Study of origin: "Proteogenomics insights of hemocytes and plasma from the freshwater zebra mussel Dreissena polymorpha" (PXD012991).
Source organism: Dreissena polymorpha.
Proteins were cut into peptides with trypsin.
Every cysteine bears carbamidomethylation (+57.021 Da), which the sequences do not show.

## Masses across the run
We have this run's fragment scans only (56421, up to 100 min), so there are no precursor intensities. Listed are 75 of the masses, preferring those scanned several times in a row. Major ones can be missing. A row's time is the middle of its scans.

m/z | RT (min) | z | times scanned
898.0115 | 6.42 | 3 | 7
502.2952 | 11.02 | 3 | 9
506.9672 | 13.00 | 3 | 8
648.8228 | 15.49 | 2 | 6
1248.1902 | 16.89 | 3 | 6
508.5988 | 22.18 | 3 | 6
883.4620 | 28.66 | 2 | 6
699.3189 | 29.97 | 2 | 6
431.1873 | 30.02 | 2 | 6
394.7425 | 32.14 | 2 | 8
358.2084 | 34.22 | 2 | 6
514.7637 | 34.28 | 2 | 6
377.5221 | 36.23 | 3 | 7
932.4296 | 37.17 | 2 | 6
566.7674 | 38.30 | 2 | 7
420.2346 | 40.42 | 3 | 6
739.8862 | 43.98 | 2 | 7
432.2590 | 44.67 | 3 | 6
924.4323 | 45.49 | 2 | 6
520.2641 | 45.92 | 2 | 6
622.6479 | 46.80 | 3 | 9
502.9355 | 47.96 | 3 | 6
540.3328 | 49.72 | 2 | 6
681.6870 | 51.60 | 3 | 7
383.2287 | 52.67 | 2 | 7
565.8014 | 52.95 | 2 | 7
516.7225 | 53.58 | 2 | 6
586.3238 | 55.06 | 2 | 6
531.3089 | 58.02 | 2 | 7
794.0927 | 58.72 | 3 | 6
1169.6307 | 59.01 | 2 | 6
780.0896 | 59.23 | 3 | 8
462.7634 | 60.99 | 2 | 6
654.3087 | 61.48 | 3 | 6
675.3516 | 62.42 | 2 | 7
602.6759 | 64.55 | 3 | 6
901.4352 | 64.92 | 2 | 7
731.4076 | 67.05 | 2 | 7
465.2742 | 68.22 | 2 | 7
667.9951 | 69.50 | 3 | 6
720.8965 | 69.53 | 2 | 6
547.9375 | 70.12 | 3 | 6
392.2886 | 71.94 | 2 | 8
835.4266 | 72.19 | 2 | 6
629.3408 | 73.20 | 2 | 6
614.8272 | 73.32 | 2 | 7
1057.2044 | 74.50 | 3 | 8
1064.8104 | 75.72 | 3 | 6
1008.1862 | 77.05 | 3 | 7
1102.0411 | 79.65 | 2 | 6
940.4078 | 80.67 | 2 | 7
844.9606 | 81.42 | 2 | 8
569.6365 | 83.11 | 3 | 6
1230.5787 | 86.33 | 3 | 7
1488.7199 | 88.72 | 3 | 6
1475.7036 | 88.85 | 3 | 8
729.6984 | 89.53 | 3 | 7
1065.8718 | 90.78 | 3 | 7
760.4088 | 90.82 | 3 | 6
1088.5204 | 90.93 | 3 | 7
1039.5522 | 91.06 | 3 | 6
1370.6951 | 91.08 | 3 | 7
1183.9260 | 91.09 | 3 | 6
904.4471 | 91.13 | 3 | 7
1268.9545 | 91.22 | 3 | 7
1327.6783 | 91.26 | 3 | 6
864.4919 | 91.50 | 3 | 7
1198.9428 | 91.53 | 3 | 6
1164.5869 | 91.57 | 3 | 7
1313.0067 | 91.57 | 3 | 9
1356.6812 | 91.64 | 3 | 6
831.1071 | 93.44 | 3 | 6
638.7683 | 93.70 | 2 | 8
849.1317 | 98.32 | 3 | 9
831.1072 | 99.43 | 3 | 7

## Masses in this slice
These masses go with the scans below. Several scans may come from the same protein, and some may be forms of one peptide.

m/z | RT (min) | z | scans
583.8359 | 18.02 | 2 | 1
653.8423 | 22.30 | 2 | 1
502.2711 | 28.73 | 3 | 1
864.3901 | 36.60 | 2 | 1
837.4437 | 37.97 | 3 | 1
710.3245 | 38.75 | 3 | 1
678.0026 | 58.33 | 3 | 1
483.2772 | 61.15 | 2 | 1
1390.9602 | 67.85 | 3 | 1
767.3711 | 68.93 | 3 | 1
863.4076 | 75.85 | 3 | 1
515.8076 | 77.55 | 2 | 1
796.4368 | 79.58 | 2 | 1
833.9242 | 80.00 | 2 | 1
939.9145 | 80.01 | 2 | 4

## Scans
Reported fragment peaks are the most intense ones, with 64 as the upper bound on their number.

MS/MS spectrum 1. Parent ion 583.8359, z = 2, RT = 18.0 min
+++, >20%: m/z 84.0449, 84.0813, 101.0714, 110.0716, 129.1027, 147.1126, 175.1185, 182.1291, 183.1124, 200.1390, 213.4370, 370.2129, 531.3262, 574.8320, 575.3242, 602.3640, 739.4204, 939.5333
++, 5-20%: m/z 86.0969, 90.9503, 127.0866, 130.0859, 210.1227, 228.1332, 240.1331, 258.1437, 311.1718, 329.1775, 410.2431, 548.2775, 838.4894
Identified fragments: 739.42 y6, 939.53 y8, 575.32 prec-NH3^2, 602.36 y5, 175.12 y1, 84.08 imm. K-NH3, 110.07 imm. H, 370.21 y6^2, 200.14 a2, 574.83 prec-H2O^2, 101.07 a1, 84.04 imm. Q-NH3, 531.33 y4, 311.17 b3-H2O, 548.28 b5-NH3, 329.18 b3, 86.10 imm. L/I, 210.12 b2-H2O, 838.49 y7, 228.13 b2, 410.24 b4-H2O
Proposed peptide: QVTVHALKDR
Probability correct: 99%
Protein: Filamin-A (DPMN_032751, A0A9D4RKE0)

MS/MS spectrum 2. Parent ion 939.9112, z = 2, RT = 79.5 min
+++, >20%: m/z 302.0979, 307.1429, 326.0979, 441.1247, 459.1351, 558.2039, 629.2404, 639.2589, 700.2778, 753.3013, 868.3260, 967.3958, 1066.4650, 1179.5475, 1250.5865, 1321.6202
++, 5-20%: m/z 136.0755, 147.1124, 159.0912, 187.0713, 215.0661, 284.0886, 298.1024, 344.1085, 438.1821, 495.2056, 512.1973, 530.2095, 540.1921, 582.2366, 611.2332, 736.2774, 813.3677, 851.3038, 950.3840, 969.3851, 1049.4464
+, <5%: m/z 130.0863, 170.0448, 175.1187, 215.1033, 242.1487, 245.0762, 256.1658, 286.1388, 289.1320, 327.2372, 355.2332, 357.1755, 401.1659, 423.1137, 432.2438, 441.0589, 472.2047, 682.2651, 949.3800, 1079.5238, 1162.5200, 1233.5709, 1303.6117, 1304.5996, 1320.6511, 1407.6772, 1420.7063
Identified fragments: no assignments
Proposed peptide: not identified

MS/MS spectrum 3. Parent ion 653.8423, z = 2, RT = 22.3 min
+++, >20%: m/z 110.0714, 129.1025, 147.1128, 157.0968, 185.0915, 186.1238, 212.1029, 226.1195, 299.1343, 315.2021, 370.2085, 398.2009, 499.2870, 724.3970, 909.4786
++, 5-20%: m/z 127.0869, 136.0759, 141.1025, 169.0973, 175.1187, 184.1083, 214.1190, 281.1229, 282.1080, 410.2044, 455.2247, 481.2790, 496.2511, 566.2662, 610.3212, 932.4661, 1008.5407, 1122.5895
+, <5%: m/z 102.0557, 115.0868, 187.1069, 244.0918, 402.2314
Identified fragments: 724.40 y7, 499.29 y5, 909.48 y9, 315.20 y3, 129.10 y1-H2O, 185.09 b2, 157.10 a2, 299.13 b3, 212.10 PN internal, 226.12 QP internal, 370.21 a4, 186.12 NV-CO internal, 398.20 b4, 147.11 y1, 1008.54 y10, 282.11 b3-NH3, 214.12 NV internal, 410.20 PQPS internal, 610.32 y12^2, 481.28 y5-H2O, 1122.59 y11, 169.10 PA internal, 281.12 b3-H2O, 141.10 PA-CO internal, 455.22 b5, 184.11 PN-CO internal, 496.25 PNVGQ internal, 402.23 y4
Proposed peptide: SPNVGQPQPSPAK
Probability correct: 99%
Protein: C2 domain-containing protein (DPMN_030489, A0A9D4M0X9)

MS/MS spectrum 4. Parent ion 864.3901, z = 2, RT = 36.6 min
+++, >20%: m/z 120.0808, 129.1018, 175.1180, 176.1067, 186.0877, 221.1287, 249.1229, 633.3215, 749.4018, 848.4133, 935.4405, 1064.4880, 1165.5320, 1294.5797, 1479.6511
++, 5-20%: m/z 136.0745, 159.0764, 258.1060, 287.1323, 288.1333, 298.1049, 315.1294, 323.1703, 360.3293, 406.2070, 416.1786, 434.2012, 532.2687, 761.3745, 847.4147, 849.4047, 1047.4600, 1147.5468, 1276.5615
Identified fragments: 1165.53 y10, 935.44 y8, 1294.58 y11, 1064.49 y9, 249.12 b2, 221.13 a2, 1479.65 y13, 120.08 imm. F, 186.09 GQ internal, 848.41 y7, 633.32 y5, 532.27 y4, 416.18 TGQE internal, 1276.56 y11-H2O, 288.13 b3-H2O, 434.20 b4, 287.13 TGQ internal, 315.13 GQE internal, 1047.46 y9-NH3, 761.37 y6, 406.21 a4, 258.11 QE internal, 159.08 TG internal
Proposed peptide: FTGQETESSQTRDEL
Probability correct: 75%
Could also be: none of these (prob. 25%)

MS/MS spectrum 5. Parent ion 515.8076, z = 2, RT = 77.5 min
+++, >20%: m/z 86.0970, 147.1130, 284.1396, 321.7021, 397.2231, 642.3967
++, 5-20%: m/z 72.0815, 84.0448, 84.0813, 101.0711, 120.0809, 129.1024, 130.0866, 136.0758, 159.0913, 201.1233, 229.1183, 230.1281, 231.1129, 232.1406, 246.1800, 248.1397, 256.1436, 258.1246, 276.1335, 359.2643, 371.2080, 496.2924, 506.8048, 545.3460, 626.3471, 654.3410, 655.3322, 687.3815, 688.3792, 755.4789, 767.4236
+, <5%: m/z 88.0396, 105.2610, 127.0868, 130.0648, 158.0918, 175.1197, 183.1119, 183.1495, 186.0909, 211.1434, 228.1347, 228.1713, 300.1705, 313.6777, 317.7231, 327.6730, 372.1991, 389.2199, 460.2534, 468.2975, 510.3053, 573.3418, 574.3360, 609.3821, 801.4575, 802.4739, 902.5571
Identified fragments: 86.10 imm. L/I, 642.40 y5, 397.22 LPW internal, 284.14 PW internal, 147.11 y1, 321.70 y5^2, 654.34 b5-H2O, 129.10 y1-H2O, 258.12 b2-H2O, 72.08 imm. V, 371.21 b3-H2O, 248.14 a2, 246.18 y2, 506.80 prec-H2O^2, 120.08 imm. F, 130.09 y1-NH3, 359.26 y3, 496.29 PWLV internal, 755.48 y6, 545.35 y4, 767.42 b6-H2O, 256.14 PW-CO internal, 84.08 imm. K-NH3, 84.04 imm. Q-NH3, 101.07 a1, 276.13 b2, 655.33 b5-NH3, 159.09 imm. W, 300.17 WL internal, 389.22 b3, 510.31 LPWL internal, 183.15 LP-CO internal, 228.17 y2-H2O, 211.14 LP internal, 902.56 y7
Proposed peptide: QFLPWLVK
Probability correct: 99%
Protein: Upf1 domain-containing protein (DPMN_112561, A0A9D4KFW3)

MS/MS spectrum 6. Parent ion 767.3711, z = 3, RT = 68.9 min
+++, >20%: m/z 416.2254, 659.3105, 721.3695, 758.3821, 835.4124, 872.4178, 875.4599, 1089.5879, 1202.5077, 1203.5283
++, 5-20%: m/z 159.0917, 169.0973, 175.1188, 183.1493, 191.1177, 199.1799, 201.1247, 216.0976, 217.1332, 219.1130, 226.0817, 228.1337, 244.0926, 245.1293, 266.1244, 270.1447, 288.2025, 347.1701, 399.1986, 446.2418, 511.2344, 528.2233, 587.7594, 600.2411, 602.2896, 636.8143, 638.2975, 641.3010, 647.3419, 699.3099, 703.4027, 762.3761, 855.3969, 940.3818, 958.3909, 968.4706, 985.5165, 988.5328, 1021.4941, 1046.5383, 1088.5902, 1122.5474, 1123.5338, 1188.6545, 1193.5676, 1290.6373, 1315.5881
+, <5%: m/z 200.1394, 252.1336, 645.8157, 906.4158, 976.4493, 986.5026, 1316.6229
Identified fragments: 659.31 y7, 416.23 y4, 872.42 y9, 1202.51 b11, 758.38 y8, 175.12 y1, 958.39 b9, 602.29 y6, 940.38 b9-H2O, 699.31 b6, 1315.59 b12, 228.13 LN internal, 399.20 y4-NH3, 244.09 GGE internal, 600.24 b5, 219.11 b2, 968.47 y10-NH3, 226.08 GGE-H2O internal, 191.12 a2, 528.22 b10^2, 245.13 PF internal, 217.13 PF-CO internal, 855.40 y9-NH3, 641.30 y7-H2O, 200.14 LN-CO internal
Proposed peptide: FADEHVN(deam)GSPFLLNVGGEPSGR
Probability correct: 95%
Protein: Filamin-A (DPMN_032751, A0A9D4RKE0)

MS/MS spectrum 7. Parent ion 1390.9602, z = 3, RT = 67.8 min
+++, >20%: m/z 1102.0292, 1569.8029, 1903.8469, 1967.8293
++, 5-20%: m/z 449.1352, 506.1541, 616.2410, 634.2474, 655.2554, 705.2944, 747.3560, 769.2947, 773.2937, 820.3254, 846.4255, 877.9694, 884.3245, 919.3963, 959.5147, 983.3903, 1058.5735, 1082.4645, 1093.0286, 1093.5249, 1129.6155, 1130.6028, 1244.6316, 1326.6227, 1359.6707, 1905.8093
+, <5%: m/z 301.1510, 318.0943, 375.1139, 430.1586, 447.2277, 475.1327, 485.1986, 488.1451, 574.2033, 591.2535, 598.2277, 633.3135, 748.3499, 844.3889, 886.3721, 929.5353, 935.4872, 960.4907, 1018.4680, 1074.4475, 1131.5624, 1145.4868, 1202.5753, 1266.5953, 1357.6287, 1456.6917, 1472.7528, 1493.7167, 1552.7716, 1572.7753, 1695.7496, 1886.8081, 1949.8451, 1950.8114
Identified fragments: no assignments
Proposed peptide: unidentified

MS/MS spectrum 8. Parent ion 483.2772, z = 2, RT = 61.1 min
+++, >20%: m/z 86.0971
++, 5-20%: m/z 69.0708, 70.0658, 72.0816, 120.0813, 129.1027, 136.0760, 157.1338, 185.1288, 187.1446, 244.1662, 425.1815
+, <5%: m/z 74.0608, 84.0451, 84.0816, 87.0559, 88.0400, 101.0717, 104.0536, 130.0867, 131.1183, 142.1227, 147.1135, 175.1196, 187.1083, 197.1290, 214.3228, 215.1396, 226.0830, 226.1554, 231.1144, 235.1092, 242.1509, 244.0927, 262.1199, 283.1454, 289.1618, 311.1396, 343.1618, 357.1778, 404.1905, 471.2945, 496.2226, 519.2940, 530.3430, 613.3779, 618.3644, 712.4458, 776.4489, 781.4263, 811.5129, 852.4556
Identified fragments: 86.10 imm. L/I, 244.17 y2, 157.13 a2, 136.08 imm. Y, 129.10 y1-H2O, 425.18 YFN internal, 185.13 b2, 70.07 imm. P, 120.08 imm. F, 84.08 imm. K-NH3, 781.43 y6, 311.14 YF internal, 618.36 y5, 147.11 y1, 852.46 y7, 262.12 FN internal, 496.22 AYFN internal, 87.06 imm. N, 283.15 YF-CO internal, 471.29 y4, 235.11 AY internal, 226.16 y2-H2O, 130.09 y1-NH3
Proposed peptide: IAYFNLPK
Probability correct: 99%
Protein: Upf1 domain-containing protein (DPMN_112561, A0A9D4KFW3)

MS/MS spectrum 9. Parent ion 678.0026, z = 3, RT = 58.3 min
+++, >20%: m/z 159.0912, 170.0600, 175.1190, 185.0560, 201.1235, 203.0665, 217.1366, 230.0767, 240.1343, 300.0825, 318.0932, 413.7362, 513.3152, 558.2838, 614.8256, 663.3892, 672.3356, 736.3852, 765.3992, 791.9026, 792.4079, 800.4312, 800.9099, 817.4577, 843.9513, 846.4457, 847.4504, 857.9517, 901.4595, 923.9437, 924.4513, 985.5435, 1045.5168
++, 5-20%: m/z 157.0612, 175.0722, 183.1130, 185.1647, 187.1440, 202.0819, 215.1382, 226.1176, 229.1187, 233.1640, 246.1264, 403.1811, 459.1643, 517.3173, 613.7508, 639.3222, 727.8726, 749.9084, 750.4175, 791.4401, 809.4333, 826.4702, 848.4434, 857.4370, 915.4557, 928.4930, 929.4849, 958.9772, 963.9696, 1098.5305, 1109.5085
Identified fragments: 175.12 y1, 843.95 y14^2, 901.46 y15^2, 663.39 y5, 800.43 y13^2, 230.08 b2, 958.98 y16^2, 791.44 y6, 202.08 a2, 928.49 y7, 749.91 y12^2
Proposed peptide: NDDSTATRLEHQFELVR as its M+1 isotope
Probability correct: 99%
Protein: Uncharacterized protein (DPMN_163532, A0A9D4ESD2)

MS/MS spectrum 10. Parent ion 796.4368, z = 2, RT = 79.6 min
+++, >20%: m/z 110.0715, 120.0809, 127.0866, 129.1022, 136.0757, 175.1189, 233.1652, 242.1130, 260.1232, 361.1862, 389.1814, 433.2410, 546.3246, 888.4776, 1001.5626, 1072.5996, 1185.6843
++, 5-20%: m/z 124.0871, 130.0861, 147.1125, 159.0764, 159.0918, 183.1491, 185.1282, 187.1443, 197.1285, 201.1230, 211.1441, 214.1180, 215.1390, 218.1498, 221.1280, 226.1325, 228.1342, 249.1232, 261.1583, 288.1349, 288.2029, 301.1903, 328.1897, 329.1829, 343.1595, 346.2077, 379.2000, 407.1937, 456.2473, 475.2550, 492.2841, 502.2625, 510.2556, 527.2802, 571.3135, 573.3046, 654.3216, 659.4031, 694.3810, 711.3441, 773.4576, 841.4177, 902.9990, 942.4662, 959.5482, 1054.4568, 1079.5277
Identified fragments: 1072.60 y10, 433.24 y4, 120.08 imm. F, 242.11 b3-H2O, 129.10 y1-H2O, 1001.56 y9, 888.48 y8, 260.12 b3, 389.18 b4-H2O, 1185.68 y11, 546.32 y5, 233.17 FI-CO internal, 773.46 y7, 159.08 b2, 343.16 LDN internal, 218.15 y2, 329.18 y3-NH3, 249.12 TF internal, 456.25 LDNL internal, 492.28 y9-H2O^2, 407.19 b4, 221.13 TF-CO internal, 147.11 y1, 573.30 b6-H2O, 379.20 a4, 261.16 FI internal, 502.26 b5-H2O, 185.13 IA internal, 346.21 y3, 659.40 y6, 228.13 NL internal, 130.09 y1-NH3, 201.12 y2-NH3
Proposed peptide: TGTFIALDNLISQAK
Probability correct: 99%
Protein: Uncharacterized protein (DPMN_163532, A0A9D4ESD2)

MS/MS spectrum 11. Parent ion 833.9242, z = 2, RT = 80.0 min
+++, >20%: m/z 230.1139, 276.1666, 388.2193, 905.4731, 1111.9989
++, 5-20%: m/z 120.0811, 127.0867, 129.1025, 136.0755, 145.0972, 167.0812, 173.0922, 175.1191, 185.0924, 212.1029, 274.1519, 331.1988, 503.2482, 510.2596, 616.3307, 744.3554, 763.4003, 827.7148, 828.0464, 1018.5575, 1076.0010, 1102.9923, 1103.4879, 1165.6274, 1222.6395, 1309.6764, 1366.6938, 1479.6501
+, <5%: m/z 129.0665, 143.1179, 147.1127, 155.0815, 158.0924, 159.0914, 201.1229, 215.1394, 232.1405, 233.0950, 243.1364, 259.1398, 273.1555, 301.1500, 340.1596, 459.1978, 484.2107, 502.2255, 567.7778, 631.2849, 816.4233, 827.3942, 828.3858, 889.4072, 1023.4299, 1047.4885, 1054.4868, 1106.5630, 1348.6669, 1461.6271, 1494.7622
Identified fragments: 388.22 y4, 905.47 y9, 230.11 b3, 1018.56 y10, 503.25 y5, 173.09 b2, 763.40 y7, 145.10 a2, 1366.69 y14, 1222.64 y12, 120.08 imm. F, 129.10 y1-H2O, 616.33 y6, 1165.63 y11, 1309.68 y13, 331.20 y3, 185.09 PS internal, 167.08 PS-H2O internal, 212.10 b3-H2O, 273.16 a4, 129.07 AG internal, 484.21 b7-H2O, 340.16 b5-H2O, 155.08 b2-H2O, 1494.76 y16, 147.11 y1, 631.28 b8-H2O, 301.15 b4, 816.42 y8-H2O, 502.23 b7
Proposed peptide: TAGAGSGFLAAFIDGPSK
Probability correct: 99%
Protein: Filamin-A (DPMN_032751, A0A9D4RKE0)

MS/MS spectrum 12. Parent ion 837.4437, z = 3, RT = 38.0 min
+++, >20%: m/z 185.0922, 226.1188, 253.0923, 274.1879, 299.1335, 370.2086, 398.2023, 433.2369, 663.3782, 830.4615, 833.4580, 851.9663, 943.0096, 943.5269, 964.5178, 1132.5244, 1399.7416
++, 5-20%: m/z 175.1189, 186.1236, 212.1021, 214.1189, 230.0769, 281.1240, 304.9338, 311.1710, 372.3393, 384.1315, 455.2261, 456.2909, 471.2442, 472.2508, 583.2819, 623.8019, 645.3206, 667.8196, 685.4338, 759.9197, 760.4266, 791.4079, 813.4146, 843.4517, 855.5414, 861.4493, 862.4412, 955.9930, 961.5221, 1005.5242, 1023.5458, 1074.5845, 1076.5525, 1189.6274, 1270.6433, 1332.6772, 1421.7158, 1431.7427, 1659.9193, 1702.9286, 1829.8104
Identified fragments: 433.24 y4, 851.97 y16^2, 185.09 b2, 964.52 y18^2, 299.13 b3, 370.21 a4, 398.20 b4, 1702.93 y16, 645.32 y6, 813.41 y8, 843.45 y16-NH3^2, 583.28 b6, 1005.52 y10-H2O, 311.17 PNV internal, 1023.55 y10, 760.43 y14^2+i, 955.99 y18-NH3^2, 759.92 y14^2, 281.12 b3-H2O, 455.23 b5
Proposed peptide: SPNVGQPQPSPAK(carb)RPLPAPDTGQK
Probability correct: 40%
Could also be: none of these (prob. 60%)
Protein: C2 domain-containing protein (DPMN_030489, A0A9D4M0X9), if the peptide is right

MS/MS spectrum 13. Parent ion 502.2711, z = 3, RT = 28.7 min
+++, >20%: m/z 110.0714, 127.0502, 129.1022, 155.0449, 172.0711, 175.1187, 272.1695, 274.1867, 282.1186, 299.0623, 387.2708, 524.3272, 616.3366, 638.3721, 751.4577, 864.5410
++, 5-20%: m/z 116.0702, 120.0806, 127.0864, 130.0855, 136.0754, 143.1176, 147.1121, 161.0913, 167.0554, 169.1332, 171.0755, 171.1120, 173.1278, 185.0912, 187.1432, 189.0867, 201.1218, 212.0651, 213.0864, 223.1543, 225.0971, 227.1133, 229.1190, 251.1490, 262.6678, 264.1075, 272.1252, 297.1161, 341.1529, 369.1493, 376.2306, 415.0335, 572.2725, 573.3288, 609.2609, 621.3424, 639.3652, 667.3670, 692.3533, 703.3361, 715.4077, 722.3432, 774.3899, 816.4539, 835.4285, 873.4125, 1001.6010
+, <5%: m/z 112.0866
Identified fragments: 751.46 y6, 175.12 y1, 110.07 imm. H, 638.37 y5, 864.54 y7, 172.07 b2, 387.27 y3, 155.04 b2-NH3, 524.33 y4, 274.19 y2, 282.12 GSH internal, 667.37 y12^2, 262.67 y4^2, 225.10 SH internal, 171.08 TS-H2O internal, 251.15 HI internal, 369.15 SGSH internal, 573.33 y10^2, 223.15 HI-CO internal, 189.09 TS internal, 264.11 GSH-H2O internal, 161.09 TS-CO internal, 376.23 y6^2, 621.34 y5-NH3, 1001.60 y8, 112.09 imm. R-NH3
Proposed peptide: GNTSGSHIINHLVR
Probability correct: 99%
Protein: Upf1 domain-containing protein (DPMN_112561, A0A9D4KFW3)

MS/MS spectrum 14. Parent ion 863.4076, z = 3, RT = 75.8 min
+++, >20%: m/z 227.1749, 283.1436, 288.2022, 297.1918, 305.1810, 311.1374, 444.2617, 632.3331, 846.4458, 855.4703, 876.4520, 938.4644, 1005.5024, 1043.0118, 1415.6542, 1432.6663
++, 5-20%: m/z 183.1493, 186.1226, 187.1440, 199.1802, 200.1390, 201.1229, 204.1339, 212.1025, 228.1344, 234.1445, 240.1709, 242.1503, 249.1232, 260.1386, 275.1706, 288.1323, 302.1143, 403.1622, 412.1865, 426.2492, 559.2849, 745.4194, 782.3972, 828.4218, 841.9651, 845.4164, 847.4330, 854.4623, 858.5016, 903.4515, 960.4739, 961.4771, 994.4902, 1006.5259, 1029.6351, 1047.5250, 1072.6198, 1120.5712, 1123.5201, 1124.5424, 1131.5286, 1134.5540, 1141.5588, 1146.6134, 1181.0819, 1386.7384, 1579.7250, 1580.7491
Identified fragments: 283.14 a2, 1432.67 y13, 311.14 b2, 444.26 PAKF internal, 632.33 y6, 297.19 PAK internal, 938.46 y17^2, 876.45 y8, 305.18 y3, 1005.50 y9, 1415.65 y13-NH3, 412.19 b3, 745.42 y7, 403.16 TWD internal, 234.14 y2, 845.42 y15-H2O^2, 1579.73 y14, 1134.55 y10
Proposed peptide: YFTWDPAKFPNSEEMINNVASK
Probability correct: 99%
Protein: Glycoside hydrolase family 31 TIM barrel domain-containing protein (DPMN_094359, A0A9D4L4M4)

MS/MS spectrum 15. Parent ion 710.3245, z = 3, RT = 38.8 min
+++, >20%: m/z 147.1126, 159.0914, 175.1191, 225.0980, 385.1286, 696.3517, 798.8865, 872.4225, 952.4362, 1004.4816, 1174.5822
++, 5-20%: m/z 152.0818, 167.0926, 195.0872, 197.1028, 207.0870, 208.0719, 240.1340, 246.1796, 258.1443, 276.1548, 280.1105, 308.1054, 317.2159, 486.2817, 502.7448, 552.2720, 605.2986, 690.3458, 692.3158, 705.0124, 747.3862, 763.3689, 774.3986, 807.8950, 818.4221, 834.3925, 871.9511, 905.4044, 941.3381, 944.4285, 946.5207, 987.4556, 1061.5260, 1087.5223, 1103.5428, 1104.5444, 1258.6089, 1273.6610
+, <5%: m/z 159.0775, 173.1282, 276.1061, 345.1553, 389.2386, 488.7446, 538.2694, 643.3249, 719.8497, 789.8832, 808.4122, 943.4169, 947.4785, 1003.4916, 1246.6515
Identified fragments: 225.10 b2, 952.44 y16^2, 872.42 y15^2, 798.89 y14^2, 175.12 y1, 385.13 b3, 1004.48 y8, 763.37 y13^2, 1104.54 y9+i, 197.10 a2, 1103.54 y9, 987.46 y8-NH3, 552.27 y9^2, 280.11 CF-CO internal, 207.09 b2-H2O, 1258.61 y11-NH3, 502.74 y8^2, 308.11 CF internal, 943.42 y16-H2O^2, 789.88 y14-H2O^2, 159.08 AS internal, 719.85 y12^2
Proposed peptide: SHCFASYATVEEAENTRR as its M+1 isotope
Probability correct: 90%
Protein: RRM domain-containing protein (DPMN_178110, A0A9D4E9Z9)

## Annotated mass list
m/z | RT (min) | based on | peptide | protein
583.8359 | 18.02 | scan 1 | QVTVHALKDR | Filamin-A (A0A9D4RKE0)
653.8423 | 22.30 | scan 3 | SPNVGQPQPSPAK | C2 domain-containing protein (A0A9D4M0X9)
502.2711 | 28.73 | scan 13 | GNTSGSHIINHLVR | Upf1 domain-containing protein (A0A9D4KFW3)
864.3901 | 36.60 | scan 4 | FTGQETESSQTRDEL (uncertain) | -
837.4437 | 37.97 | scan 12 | SPNVGQPQPSPAK(carb)RPLPAPDTGQK (only a guess) | C2 domain-containing protein (A0A9D4M0X9), if the peptide is right
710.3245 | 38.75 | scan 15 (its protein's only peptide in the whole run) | SHCFASYATVEEAENTRR as its M+1 isotope | RRM domain-containing protein (A0A9D4E9Z9) (rests on one peptide)
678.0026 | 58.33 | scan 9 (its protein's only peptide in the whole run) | NDDSTATRLEHQFELVR as its M+1 isotope | Uncharacterized protein (A0A9D4ESD2) (rests on one peptide)
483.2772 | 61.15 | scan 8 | IAYFNLPK | Upf1 domain-containing protein (A0A9D4KFW3)
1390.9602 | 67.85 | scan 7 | unknown | -
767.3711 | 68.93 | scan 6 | FADEHVN(deam)GSPFLLNVGGEPSGR | Filamin-A (A0A9D4RKE0)
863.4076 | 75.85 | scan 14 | YFTWDPAKFPNSEEMINNVASK | Glycoside hydrolase family 31 TIM barrel domain-containing protein (A0A9D4L4M4)
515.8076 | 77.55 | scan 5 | QFLPWLVK | Upf1 domain-containing protein (A0A9D4KFW3)
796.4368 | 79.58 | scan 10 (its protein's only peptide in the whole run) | TGTFIALDNLISQAK | Uncharacterized protein (A0A9D4ESD2) (rests on one peptide)
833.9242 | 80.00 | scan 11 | TAGAGSGFLAAFIDGPSK | Filamin-A (A0A9D4RKE0)
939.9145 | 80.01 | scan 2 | unknown | -

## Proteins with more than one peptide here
- Scans 1, 6 and 11: 3 peptides of Filamin-A (DPMN_032751, A0A9D4RKE0). These scans cover residues 327-348, 543-552 and 661-678 of its 916 residues.
- Scans 5, 8 and 13: 3 peptides of Upf1 domain-containing protein (DPMN_112561, A0A9D4KFW3). These scans cover residues 130-143, 218-225 and 323-330 of its 1108 residues.
- Scans 9 and 10: 2 peptides of Uncharacterized protein (DPMN_163532, A0A9D4ESD2). These scans cover residues 739-753 and 815-831 of its 1075 residues.